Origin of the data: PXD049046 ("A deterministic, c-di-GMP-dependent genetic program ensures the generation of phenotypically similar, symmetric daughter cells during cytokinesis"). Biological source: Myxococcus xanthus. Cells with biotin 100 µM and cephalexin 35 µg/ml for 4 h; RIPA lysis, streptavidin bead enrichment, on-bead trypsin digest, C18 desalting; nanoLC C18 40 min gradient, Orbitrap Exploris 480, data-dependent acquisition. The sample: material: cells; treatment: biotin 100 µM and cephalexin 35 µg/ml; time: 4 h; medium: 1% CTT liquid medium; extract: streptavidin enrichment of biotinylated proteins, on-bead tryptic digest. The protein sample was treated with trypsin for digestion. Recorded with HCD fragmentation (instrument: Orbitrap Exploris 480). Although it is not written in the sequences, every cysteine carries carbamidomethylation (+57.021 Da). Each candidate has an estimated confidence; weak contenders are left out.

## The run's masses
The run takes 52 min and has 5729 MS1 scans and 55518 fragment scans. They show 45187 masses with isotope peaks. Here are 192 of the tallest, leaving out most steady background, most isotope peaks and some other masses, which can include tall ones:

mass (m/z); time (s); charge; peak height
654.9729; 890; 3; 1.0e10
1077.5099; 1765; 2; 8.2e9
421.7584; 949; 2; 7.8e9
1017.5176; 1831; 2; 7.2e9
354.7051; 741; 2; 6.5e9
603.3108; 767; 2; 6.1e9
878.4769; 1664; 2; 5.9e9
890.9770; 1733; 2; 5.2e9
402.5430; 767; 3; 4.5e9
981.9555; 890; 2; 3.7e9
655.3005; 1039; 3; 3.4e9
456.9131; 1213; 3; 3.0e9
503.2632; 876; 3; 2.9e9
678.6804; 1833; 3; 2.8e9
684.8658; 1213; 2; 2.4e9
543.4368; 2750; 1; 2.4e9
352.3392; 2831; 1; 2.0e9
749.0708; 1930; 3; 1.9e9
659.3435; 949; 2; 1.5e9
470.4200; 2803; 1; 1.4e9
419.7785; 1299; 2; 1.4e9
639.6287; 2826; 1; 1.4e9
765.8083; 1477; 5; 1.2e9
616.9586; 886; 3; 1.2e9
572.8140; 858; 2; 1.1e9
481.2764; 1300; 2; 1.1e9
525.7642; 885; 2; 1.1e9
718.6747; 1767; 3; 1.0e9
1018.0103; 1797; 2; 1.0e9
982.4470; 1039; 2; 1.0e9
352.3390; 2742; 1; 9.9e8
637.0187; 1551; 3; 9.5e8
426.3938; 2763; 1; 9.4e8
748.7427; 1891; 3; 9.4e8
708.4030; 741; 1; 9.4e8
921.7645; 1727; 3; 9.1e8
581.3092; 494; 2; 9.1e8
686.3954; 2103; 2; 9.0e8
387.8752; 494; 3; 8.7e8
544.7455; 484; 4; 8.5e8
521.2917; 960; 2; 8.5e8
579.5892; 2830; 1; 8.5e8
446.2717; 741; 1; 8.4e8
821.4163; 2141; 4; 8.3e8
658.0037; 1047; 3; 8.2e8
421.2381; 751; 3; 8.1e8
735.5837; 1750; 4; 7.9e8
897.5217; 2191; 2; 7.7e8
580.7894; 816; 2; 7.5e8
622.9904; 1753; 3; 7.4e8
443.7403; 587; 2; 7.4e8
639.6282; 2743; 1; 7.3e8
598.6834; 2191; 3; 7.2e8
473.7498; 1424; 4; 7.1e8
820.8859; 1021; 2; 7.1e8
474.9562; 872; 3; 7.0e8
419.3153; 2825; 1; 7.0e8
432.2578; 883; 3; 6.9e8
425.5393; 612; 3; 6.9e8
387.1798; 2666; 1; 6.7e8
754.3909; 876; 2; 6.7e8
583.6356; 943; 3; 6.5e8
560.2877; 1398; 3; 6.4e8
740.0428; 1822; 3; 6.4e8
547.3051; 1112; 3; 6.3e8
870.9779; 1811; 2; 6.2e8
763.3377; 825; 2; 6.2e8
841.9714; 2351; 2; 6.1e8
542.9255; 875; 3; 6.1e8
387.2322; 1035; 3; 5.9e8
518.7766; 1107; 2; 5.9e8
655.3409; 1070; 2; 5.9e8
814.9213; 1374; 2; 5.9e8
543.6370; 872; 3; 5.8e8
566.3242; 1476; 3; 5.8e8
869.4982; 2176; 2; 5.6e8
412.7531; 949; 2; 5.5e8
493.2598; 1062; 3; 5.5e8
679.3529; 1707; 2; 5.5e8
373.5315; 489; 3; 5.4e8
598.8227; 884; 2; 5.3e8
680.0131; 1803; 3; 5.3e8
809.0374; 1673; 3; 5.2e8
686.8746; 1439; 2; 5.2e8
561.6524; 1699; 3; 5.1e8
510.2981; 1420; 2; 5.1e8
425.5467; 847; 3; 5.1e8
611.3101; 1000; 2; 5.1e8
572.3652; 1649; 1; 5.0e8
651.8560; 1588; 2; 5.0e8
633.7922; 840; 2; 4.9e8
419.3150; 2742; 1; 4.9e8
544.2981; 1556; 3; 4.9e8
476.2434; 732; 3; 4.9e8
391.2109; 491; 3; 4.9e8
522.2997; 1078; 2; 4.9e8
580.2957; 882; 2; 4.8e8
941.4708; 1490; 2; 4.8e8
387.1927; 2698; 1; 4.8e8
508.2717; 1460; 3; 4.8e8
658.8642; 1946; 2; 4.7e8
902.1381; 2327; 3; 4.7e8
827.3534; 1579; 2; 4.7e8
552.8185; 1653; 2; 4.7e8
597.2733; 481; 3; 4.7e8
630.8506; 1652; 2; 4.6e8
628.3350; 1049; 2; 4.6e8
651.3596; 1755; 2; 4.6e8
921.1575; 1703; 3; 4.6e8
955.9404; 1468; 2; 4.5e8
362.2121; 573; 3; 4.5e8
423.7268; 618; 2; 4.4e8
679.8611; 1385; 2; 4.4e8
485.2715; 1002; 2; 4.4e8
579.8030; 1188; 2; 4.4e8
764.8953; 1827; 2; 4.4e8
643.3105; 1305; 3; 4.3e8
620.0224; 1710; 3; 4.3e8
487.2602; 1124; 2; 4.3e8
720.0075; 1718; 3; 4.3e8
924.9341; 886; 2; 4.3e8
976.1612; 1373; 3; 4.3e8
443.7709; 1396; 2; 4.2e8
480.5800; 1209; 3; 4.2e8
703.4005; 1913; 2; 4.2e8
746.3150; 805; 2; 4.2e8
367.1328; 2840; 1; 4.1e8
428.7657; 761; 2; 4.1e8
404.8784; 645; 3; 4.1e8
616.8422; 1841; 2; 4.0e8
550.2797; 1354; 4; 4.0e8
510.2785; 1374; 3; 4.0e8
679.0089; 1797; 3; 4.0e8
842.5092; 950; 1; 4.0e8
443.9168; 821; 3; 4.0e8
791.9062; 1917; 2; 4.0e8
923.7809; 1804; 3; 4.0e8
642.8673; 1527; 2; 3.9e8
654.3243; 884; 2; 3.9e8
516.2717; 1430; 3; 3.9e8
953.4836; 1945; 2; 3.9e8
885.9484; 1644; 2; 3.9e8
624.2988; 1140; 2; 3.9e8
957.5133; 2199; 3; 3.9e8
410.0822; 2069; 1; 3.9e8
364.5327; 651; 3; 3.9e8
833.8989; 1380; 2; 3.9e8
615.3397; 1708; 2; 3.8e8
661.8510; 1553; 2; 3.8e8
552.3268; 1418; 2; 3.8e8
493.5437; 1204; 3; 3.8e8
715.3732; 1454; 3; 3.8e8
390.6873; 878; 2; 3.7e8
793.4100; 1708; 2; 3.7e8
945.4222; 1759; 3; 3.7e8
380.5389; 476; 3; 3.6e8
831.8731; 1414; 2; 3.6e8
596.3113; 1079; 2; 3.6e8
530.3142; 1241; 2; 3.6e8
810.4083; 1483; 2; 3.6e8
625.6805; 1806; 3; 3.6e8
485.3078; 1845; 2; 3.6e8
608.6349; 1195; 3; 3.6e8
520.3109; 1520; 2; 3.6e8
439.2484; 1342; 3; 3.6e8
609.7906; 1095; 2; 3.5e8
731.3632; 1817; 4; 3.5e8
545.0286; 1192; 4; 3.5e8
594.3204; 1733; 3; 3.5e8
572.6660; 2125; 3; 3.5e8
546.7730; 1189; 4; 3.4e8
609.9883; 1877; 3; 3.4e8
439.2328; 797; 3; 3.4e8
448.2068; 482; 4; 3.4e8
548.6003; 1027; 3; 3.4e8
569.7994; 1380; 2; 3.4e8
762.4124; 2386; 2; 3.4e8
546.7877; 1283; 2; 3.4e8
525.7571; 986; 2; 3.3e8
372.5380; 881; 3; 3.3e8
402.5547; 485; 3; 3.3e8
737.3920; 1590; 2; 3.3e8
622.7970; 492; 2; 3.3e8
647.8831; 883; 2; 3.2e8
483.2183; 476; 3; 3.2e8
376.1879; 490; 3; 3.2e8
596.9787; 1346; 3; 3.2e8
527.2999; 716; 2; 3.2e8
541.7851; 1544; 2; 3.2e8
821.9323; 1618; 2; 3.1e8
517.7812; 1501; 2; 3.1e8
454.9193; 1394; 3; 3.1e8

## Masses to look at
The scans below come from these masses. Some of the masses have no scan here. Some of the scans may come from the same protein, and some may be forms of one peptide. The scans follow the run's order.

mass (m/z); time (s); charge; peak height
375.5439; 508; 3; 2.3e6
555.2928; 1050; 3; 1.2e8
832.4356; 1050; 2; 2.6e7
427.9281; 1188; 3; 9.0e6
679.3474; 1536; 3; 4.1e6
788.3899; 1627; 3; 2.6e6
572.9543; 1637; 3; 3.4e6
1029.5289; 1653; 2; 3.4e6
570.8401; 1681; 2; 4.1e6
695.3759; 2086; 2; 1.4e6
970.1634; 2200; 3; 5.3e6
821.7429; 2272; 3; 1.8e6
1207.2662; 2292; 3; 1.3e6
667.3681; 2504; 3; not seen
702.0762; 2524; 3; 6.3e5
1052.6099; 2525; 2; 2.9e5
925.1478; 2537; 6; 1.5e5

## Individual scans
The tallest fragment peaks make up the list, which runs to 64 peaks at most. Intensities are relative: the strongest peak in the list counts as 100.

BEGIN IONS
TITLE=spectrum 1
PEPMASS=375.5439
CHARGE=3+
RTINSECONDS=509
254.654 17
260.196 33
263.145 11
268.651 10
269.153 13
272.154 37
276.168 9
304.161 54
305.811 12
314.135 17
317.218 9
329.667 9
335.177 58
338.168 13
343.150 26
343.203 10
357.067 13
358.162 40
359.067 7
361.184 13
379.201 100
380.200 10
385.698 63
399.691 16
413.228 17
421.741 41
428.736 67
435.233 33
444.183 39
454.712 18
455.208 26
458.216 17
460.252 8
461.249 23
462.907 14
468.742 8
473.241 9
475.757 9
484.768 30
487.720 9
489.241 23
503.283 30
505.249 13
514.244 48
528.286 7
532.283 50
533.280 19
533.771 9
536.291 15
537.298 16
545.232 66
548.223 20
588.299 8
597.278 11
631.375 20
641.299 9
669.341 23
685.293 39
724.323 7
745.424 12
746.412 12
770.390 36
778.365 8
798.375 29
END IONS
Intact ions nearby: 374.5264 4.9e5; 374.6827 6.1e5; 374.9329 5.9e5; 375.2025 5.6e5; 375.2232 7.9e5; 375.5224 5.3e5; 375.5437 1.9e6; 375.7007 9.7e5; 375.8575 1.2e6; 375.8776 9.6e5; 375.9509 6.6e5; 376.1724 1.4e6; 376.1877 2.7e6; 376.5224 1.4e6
Peptide matches: {"GVVVTHANATR": 0.99}
Source protein: Non-ribosomal peptide synthetase (mchB, Q1D517)
Annotation: 276.168 is y2; 335.177 is y6^2; 385.698 is y7^2; 435.233 is y8^2; 461.249 is y4; 475.757 is b10^2; 484.768 is y9^2; 532.283 is y5; 669.341 is y6; 770.390 is y7
Apparently also in the isolation window: LTGDRDPNKGEGLK/4 at m/z 375.70, with 260.196 is y2; 317.218 is y3; 503.283 is y5; 631.375 is y6; 745.424 is y7

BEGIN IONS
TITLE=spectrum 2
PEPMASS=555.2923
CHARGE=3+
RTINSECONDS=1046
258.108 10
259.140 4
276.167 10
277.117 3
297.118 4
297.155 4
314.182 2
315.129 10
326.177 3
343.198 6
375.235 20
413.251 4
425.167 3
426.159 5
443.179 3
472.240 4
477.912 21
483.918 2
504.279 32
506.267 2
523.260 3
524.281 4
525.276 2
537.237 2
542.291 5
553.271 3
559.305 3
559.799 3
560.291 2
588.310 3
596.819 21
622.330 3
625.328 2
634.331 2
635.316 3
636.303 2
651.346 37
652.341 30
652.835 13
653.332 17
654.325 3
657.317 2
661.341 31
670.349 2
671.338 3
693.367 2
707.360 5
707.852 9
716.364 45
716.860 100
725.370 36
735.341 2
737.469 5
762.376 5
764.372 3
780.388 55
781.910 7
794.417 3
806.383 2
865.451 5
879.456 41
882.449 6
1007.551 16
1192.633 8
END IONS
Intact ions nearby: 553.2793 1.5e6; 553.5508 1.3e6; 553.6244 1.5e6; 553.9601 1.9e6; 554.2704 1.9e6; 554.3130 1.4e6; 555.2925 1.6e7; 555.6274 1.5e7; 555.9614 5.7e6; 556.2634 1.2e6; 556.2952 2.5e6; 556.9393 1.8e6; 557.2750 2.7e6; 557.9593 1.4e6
Peptide matches: {"TLQEGQKVEFEVTR": 0.99}
Source protein: Cold-shock protein (cspD, Q9ZFK6)
Annotation: 258.108 is internal-QE; 259.140 is y2-NH3; 276.167 is y2; 277.117 is internal-EF; 297.118 is internal-QEG-H2O; 314.182 is internal-GQK; 315.129 is internal-QEG; 326.177 is y5^2; 343.198 is b3; 375.235 is y3; 413.251 is internal-GQKV; 472.240 is b4; 483.918 is y12^3; 504.279 is y4; 559.305 is y9-H2O^2; 559.799 is y9-NH3^2; 588.310 is y10-NH3^2; 596.819 is y10^2; 651.346 is y5; 652.341 is y11-H2O^2; 657.317 is b6; 661.341 is y11^2; 716.364 is y12-H2O^2; 716.860 is y12-NH3^2; 725.370 is y12^2; 762.376 is y6-H2O; 780.388 is y6; 781.910 is y13^2; 879.456 is y7; 1007.551 is y8; 1192.633 is y10

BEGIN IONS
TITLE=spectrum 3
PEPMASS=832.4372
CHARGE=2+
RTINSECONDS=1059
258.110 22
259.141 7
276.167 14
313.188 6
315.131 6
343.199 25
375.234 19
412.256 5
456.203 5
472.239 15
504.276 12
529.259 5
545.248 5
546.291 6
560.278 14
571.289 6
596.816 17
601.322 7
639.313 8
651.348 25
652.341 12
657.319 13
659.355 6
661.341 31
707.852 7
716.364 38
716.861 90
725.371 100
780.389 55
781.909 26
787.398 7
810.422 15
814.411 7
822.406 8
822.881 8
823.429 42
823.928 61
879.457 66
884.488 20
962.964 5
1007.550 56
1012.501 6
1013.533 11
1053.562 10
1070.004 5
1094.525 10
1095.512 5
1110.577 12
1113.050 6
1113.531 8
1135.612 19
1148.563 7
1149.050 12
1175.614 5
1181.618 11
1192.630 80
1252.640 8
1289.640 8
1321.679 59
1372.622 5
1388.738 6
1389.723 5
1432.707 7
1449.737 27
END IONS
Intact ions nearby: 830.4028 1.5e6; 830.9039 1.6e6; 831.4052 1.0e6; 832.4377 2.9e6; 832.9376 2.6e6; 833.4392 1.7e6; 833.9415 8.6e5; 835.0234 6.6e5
Same neutral mass as scan 2, in a different charge state and at about the same time. The peaks in common include scan 2's y6, y7, y8, y10, y10^2, y11^2, y12^2 and y13^2.
Peptide matches: {"TLQEGQKVEFEVTR": 0.99}
Source protein: Cold-shock protein (cspD, Q9ZFK6)
Annotation: 258.110 is internal-QE; 259.141 is y2-NH3; 276.167 is y2; 315.131 is internal-QEG; 343.199 is b3; 375.234 is y3; 472.239 is b4; 504.276 is y4; 529.259 is b5; 596.816 is y10^2; 639.313 is b6-H2O; 651.348 is y5; 652.341 is y11-H2O^2; 657.319 is b6; 661.341 is y11^2; 716.364 is y12-H2O^2; 716.861 is y12-NH3^2; 725.371 is y12^2; 780.389 is y6; 781.909 is y13^2; 823.429 is precursor-H2O^2; 823.928 is precursor-NH3^2; 879.457 is y7; 884.488 is b8; 1007.550 is y8; 1013.533 is b9; 1135.612 is y9; 1175.614 is y10-NH3; 1192.630 is y10; 1289.640 is b11; 1321.679 is y11; 1432.707 is y12-NH3; 1449.737 is y12

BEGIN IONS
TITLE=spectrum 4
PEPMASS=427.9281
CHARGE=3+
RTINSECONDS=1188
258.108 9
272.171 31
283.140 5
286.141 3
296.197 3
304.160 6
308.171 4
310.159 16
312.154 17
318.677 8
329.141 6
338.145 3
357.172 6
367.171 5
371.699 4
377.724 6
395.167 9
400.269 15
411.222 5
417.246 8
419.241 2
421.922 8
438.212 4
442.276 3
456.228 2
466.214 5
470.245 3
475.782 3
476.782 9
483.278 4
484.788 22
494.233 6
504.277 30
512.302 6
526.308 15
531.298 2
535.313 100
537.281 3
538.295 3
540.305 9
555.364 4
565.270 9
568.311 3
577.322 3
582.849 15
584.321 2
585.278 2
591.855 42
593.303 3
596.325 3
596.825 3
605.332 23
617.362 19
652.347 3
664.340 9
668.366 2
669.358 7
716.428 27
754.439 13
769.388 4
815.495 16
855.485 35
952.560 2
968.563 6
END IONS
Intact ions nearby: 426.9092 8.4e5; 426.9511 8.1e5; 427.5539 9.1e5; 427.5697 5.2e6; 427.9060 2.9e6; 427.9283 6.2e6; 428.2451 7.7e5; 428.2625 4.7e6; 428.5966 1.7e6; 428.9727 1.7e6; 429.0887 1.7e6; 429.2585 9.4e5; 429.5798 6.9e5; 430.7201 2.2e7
Peptide matches: {"VLTLTK[+226.0776]KPR": 0.85}
Source protein: Non-ribosomal peptide synthetase (mchB, Q1D517)
Annotation: 272.171 is y2; 296.197 is b3-H2O; 377.724 is y4^2; 400.269 is y3; 419.241 is y5-H2O^2; 421.922 is precursor-H2O^3; 456.228 is internal-TK[+226.0776]; 475.782 is y6-H2O^2; 483.278 is internal-K[+226.0776]K; 484.788 is y6^2; 526.308 is y7-H2O^2; 535.313 is y7^2; 582.849 is y8-H2O^2; 584.321 is internal-TK[+226.0776]K; 591.855 is y8^2; 754.439 is y4; 855.485 is y5; 968.563 is y6

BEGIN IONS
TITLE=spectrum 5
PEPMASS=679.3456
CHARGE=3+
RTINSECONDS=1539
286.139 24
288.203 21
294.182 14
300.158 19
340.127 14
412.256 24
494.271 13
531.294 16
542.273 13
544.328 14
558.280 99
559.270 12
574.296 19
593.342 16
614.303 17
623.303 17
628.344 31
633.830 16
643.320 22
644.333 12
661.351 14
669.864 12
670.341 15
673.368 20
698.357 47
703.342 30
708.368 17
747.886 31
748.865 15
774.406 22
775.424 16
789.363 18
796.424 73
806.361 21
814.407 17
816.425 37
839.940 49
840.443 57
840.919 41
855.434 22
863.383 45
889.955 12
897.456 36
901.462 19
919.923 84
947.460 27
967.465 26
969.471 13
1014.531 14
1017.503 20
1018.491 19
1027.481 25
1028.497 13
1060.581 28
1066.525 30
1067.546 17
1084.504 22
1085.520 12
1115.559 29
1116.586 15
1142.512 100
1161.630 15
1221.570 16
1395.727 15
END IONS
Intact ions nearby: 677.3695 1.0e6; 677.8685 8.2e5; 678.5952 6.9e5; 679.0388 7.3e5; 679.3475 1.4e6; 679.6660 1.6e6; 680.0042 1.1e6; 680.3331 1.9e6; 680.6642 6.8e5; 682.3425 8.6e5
Peptide matches: {"IELGEVETVVDSHPEVQR": 0.99}
Source protein: Non-ribosomal peptide synthetase (mchB, Q1D517)
Annotation: 531.294 is y4; 574.296 is y10-H2O^2; 628.344 is y5; 633.830 is y11^2; 698.357 is y12^2; 747.886 is y13^2; 840.919 is y15^2; 897.456 is y16^2; 967.465 is y8; 1066.525 is y9
Apparently also in the isolation window: TIDGDFDVTAFR/2 at m/z 678.82, with 593.342 is y5; 708.368 is y6; 863.383 is b8; 1142.512 is y10

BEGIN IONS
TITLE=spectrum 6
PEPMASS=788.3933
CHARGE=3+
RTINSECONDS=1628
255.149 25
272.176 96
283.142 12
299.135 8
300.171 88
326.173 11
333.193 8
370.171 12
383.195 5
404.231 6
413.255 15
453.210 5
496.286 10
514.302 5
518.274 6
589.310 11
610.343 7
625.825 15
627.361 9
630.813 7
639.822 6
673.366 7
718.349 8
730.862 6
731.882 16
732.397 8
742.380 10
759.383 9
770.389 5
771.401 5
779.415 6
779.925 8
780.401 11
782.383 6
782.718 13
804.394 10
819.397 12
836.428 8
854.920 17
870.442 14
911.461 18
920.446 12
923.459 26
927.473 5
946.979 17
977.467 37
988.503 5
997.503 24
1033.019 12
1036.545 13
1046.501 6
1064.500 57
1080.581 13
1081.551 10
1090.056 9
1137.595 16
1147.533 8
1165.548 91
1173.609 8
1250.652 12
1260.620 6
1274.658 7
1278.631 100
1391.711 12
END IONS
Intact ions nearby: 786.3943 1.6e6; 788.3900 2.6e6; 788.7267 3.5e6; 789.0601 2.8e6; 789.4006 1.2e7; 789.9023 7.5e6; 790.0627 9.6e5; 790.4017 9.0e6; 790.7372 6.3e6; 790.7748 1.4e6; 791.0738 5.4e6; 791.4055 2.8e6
Peptide matches: {"SPNATALTFGETHLSYAELNAR": 0.99}
Source protein: Non-ribosomal peptide synthetase (mchB, Q1D517)
Annotation: 283.142 is internal-PNA; 299.135 is b3; 370.171 is b4; 453.210 is b5-H2O; 673.366 is y6; 730.862 is y13^2; 759.383 is y21^3; 782.383 is precursor-H2O^3; 782.718 is precursor-NH3^3; 804.394 is y14^2; 819.397 is y7-NH3; 836.428 is y7; 854.920 is y15^2; 911.461 is y16^2; 923.459 is y8; 946.979 is y17^2; 988.503 is y18-H2O^2; 997.503 is y18^2; 1033.019 is y19^2; 1036.545 is y9; 1090.056 is y20^2; 1173.609 is y10; 1274.658 is y11

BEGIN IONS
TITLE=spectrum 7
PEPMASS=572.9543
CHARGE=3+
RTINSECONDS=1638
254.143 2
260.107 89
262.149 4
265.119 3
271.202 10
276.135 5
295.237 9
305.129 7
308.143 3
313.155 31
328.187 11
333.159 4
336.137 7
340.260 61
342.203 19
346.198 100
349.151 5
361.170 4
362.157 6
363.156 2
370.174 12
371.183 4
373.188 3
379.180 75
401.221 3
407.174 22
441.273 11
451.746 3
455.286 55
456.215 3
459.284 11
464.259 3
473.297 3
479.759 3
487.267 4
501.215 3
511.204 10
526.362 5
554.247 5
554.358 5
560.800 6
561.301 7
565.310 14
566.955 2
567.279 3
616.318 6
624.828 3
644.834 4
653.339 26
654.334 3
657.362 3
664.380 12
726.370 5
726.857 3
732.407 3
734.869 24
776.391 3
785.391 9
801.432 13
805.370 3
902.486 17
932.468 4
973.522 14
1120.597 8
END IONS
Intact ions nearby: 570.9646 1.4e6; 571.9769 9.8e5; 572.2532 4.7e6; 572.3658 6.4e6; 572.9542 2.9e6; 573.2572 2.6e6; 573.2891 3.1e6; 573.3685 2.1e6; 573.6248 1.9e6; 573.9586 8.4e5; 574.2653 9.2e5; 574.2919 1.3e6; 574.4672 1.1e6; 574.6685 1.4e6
Peptide matches: {"FTYGQFATHVTAFAR": 0.99}
Source protein: Long-chain fatty acid--CoA ligase (BHS09_35875, A0AAE6KVW2)
Annotation: 349.151 is internal-YGQ; 401.221 is y7^2; 451.746 is y8^2; 464.259 is y4; 487.267 is y9^2; 560.800 is y10^2; 561.301 is y10^2+i; 565.310 is y5; 566.955 is precursor-H2O^3; 567.279 is precursor-NH3^3; 616.318 is y11-NH3^2; 624.828 is y11^2; 644.834 is y12-NH3^2; 653.339 is y12^2; 664.380 is y6; 734.869 is y13^2; 776.391 is y14-H2O^2; 785.391 is y14^2; 801.432 is y7; 902.486 is y8; 973.522 is y9; 1120.597 is y10

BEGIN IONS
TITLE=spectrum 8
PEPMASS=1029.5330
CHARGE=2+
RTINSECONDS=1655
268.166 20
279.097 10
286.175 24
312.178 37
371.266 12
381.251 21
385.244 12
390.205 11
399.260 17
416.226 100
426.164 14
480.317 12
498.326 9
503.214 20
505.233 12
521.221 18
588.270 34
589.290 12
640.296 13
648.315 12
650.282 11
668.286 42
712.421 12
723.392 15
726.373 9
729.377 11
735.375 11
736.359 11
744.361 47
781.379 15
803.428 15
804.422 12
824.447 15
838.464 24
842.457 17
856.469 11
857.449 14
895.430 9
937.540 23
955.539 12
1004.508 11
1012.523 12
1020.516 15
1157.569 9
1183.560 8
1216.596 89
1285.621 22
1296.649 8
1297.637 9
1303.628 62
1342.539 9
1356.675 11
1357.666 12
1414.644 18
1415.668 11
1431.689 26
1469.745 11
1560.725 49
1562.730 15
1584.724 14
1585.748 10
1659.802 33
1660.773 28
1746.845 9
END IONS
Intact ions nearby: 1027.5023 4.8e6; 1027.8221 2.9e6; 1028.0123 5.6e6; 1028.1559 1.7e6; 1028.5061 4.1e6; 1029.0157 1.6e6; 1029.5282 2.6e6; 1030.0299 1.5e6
Peptide matches: {"LATIVEQSPDFIGVGDPSGR": 0.99}
Source protein: histidine kinase (BHS09_13395, A0AAE6G7K9)
Annotation: 268.166 is b3-H2O; 286.175 is b3; 371.266 is a4; 381.251 is b4-H2O; 385.244 is internal-ATIV; 399.260 is b4; 416.226 is y4; 480.317 is b5-H2O; 498.326 is b5; 588.270 is y6; 744.361 is y8; 824.447 is b8-H2O; 842.457 is b8; 857.449 is y9; 1004.508 is y10; 1020.516 is precursor-H2O^2; 1216.596 is y12; 1285.621 is y13-H2O; 1303.628 is y13; 1414.644 is y14-NH3; 1431.689 is y14; 1560.725 is y15; 1659.802 is y16

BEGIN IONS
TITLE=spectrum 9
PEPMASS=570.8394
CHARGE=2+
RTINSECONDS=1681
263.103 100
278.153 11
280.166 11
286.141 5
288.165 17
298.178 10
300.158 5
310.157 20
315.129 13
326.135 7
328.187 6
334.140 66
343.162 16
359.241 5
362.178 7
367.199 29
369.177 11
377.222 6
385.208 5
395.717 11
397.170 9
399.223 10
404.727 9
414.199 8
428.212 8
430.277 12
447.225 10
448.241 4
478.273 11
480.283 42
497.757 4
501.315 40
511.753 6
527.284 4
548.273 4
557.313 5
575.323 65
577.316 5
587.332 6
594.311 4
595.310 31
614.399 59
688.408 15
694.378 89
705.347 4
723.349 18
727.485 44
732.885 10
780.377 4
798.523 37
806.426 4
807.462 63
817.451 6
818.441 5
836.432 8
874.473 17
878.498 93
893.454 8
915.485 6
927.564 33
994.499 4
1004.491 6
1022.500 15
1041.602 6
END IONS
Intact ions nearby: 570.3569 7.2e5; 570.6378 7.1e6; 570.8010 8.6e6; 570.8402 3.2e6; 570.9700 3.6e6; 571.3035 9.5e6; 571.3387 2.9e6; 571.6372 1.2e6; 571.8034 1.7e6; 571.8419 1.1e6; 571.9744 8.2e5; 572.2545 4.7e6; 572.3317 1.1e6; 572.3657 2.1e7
Peptide matches: {"VNEALIAALAR": 0.99}
Source protein: Non-ribosomal peptide synthetase (mchB, Q1D517)
Annotation: 315.129 is internal-NEA; 326.135 is b3-NH3; 343.162 is b3; 359.241 is y3; 397.170 is b4-NH3; 414.199 is b4; 428.212 is internal-NEAL; 430.277 is y4; 501.315 is y5; 527.284 is b5; 614.399 is y6; 694.378 is b7-NH3; 727.485 is y7; 798.523 is y8; 878.498 is b9-NH3; 927.564 is y9; 1041.602 is y10
Apparently also in the isolation window: DFAIVDIGYK/2 at m/z 570.80, with 263.103 is b2; 334.140 is b3; 367.199 is y3; 447.225 is b4; 480.283 is y4; 595.310 is y5; 807.462 is y7

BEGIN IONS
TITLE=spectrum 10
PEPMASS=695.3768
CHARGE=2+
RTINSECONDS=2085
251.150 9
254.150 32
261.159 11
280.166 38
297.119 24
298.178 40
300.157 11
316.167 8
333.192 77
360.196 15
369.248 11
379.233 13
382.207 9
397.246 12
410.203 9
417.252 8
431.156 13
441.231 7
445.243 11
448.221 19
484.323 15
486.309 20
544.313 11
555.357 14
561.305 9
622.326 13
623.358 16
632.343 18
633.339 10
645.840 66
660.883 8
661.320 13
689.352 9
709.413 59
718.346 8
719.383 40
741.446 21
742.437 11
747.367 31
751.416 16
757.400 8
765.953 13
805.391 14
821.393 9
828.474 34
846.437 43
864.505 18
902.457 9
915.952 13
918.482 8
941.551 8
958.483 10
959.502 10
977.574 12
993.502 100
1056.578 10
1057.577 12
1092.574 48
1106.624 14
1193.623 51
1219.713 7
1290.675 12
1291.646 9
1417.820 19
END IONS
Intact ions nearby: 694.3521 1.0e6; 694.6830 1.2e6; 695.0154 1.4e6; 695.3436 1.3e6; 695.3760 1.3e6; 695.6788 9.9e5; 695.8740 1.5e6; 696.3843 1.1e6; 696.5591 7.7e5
Peptide matches: {"VPTVFVDALDWK": 0.99}
Source protein: Non-ribosomal peptide synthetase (mchB, Q1D517)
Annotation: 280.166 is b3-H2O; 298.178 is b3; 300.157 is internal-DAL; 316.167 is y2-NH3; 333.192 is y2; 369.248 is a4; 379.233 is b4-H2O; 397.246 is b4; 445.243 is internal-PTVF; 448.221 is y3; 544.313 is b5; 561.305 is y4; 632.343 is y5; 645.840 is y11^2; 747.367 is y6; 846.437 is y7; 993.502 is y8; 1092.574 is y9; 1193.623 is y10; 1290.675 is y11

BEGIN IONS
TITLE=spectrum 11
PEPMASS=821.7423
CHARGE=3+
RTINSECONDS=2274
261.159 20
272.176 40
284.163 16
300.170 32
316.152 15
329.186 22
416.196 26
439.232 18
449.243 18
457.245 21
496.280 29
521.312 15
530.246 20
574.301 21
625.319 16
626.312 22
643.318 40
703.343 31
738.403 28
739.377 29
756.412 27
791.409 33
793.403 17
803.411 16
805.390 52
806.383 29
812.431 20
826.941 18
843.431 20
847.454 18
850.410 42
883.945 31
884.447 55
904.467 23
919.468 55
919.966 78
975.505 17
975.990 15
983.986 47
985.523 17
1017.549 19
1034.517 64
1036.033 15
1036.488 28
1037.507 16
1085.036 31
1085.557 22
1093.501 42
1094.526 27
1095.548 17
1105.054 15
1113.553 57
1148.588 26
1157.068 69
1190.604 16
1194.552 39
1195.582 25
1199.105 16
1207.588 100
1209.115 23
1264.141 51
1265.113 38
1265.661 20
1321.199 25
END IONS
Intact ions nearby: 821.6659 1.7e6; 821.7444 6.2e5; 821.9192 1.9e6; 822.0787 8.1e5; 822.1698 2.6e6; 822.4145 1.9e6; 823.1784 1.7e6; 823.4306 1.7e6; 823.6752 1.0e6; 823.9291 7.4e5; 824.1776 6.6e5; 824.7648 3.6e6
Peptide matches: {"VESAPAVTTAQTLTGWFEAQAER": 0.90}
Source protein: Non-ribosomal peptide synthetase (mchB, Q1D517)
Annotation: 316.152 is b3; 574.301 is y5; 703.343 is y6; 850.410 is y7; 1036.488 is y8; 1037.507 is b11-H2O; 1093.501 is y9; 1194.552 is y10

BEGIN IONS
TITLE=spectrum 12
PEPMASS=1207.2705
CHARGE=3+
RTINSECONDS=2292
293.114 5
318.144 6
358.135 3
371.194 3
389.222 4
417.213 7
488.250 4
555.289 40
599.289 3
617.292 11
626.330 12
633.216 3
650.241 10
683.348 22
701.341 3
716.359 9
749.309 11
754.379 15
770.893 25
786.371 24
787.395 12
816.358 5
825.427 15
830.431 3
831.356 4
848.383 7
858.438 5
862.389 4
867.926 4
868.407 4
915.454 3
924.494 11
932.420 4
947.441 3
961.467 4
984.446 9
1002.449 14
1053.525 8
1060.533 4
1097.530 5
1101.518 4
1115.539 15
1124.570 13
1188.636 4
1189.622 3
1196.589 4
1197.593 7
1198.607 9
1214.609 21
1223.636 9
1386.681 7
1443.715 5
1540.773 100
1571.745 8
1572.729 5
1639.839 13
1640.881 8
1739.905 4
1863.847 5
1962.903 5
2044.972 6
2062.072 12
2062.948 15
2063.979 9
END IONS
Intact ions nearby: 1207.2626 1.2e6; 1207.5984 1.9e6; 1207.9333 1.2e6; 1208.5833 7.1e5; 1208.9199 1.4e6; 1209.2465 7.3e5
Peptide matches: not identified

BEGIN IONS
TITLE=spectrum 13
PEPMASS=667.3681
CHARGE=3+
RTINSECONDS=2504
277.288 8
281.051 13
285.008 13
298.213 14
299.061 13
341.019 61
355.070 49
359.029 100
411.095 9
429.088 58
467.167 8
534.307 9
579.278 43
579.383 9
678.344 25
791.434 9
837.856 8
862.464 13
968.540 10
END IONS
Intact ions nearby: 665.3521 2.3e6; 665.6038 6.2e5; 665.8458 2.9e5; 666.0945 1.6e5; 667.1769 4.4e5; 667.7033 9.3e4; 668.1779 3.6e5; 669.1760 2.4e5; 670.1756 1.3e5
Peptide matches: {"LALILEDAEVAALVTESSR": 0.90}
Source protein: Non-ribosomal peptide synthetase (mchB, Q1D517)
Annotation: 298.213 is b3; 579.278 is y5; 678.344 is y6; 791.434 is y7; 862.464 is y8; 968.540 is b9

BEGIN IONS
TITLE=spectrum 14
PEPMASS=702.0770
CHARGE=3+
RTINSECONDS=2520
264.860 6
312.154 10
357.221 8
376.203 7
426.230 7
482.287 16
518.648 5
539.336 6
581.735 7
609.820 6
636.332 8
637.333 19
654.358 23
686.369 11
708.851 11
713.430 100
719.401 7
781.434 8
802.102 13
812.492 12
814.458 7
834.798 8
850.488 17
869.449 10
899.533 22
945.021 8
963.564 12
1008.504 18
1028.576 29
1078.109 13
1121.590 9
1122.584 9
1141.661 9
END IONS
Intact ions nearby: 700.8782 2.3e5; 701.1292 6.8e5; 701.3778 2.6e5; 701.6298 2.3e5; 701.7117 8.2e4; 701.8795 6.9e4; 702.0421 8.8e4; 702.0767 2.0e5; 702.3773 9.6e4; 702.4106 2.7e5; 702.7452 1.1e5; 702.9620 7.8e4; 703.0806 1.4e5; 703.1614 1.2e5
Peptide matches: {"QAVAANVPVLLESVPSILGAR": 0.45, "QAVAANVPVLLESVPSLLGAR": 0.45}
Source protein: histidine kinase (BHS09_13395, A0AAE6G7K9)
Annotation (first sequence): 357.221 is y7^2; 637.333 is b7-NH3; 654.358 is b7; 713.430 is y7; 850.488 is b9; 899.533 is y9; 963.564 is b10; 1028.576 is y10; 1141.661 is y11

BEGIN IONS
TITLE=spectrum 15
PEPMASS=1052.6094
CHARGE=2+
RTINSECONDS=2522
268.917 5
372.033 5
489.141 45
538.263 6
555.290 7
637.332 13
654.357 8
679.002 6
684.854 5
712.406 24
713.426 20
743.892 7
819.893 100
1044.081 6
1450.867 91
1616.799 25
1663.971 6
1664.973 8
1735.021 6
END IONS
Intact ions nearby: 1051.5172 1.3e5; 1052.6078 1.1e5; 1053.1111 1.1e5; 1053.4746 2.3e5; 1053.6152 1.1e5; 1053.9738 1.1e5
Peptide matches: {"QAVAANVPVLLESVPSILGAR": 0.45, "QAVAANVPVLLESVPSLLGAR": 0.45}
Source protein: histidine kinase (BHS09_13395, A0AAE6G7K9)
Annotation (first sequence): 538.263 is b6-NH3; 555.290 is b6; 637.332 is b7-NH3; 654.357 is b7; 713.426 is y7; 1044.081 is precursor-NH3^2; 1450.867 is y14; 1663.971 is y16; 1664.973 is y16+i; 1735.021 is y17

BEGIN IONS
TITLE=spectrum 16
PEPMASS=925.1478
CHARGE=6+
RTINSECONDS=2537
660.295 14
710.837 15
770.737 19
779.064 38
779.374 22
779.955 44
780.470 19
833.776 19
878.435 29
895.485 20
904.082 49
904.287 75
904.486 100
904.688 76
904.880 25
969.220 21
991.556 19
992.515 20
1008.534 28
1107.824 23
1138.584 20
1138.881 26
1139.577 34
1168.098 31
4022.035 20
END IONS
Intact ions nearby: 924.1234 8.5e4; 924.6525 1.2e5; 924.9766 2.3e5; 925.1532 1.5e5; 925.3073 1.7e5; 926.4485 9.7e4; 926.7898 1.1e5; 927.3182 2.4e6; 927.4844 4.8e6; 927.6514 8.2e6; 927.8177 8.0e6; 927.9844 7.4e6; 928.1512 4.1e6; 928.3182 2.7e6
Peptide matches: unassigned

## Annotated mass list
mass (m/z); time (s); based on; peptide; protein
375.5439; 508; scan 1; GVVVTHANATR; mchB
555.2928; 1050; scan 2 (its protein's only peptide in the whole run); TLQEGQKVEFEVTR; cspD (rests on one peptide)
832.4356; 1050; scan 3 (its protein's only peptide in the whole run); TLQEGQKVEFEVTR; cspD (rests on one peptide)
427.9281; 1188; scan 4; VLTLTK[+226.0776]KPR; mchB
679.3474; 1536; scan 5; IELGEVETVVDSHPEVQR; mchB
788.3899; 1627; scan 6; SPNATALTFGETHLSYAELNAR; mchB
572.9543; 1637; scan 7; FTYGQFATHVTAFAR; Long-chain fatty acid--CoA ligase (A0AAE6KVW2)
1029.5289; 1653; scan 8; LATIVEQSPDFIGVGDPSGR; histidine kinase (A0AAE6G7K9)
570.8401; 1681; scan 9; VNEALIAALAR; mchB
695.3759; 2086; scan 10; VPTVFVDALDWK; mchB
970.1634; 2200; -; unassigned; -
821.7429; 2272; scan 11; VESAPAVTTAQTLTGWFEAQAER; mchB
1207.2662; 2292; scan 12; unassigned; -
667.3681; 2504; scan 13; LALILEDAEVAALVTESSR; mchB
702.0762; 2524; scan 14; QAVAANVPVLLESVPSILGAR (I or L uncertain); histidine kinase (A0AAE6G7K9)
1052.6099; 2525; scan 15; QAVAANVPVLLESVPSILGAR (I or L uncertain); histidine kinase (A0AAE6G7K9)
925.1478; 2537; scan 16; unassigned; -

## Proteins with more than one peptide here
- Scans 1, 4, 5, 6, 9, 10, 11 and 13: 8 peptides of Non-ribosomal peptide synthetase (mchB, Q1D517). These scans cover residues 493-537, 592-610, 619-630, 662-672, 2401-2418, 2822-2832 and 3040-3048 of its 3048 residues.
- Scans 8, 14 and 15: 2 peptides of histidine kinase (BHS09_13395, A0AAE6G7K9). These scans cover residues 191-211 and 437-456 of its 960 residues.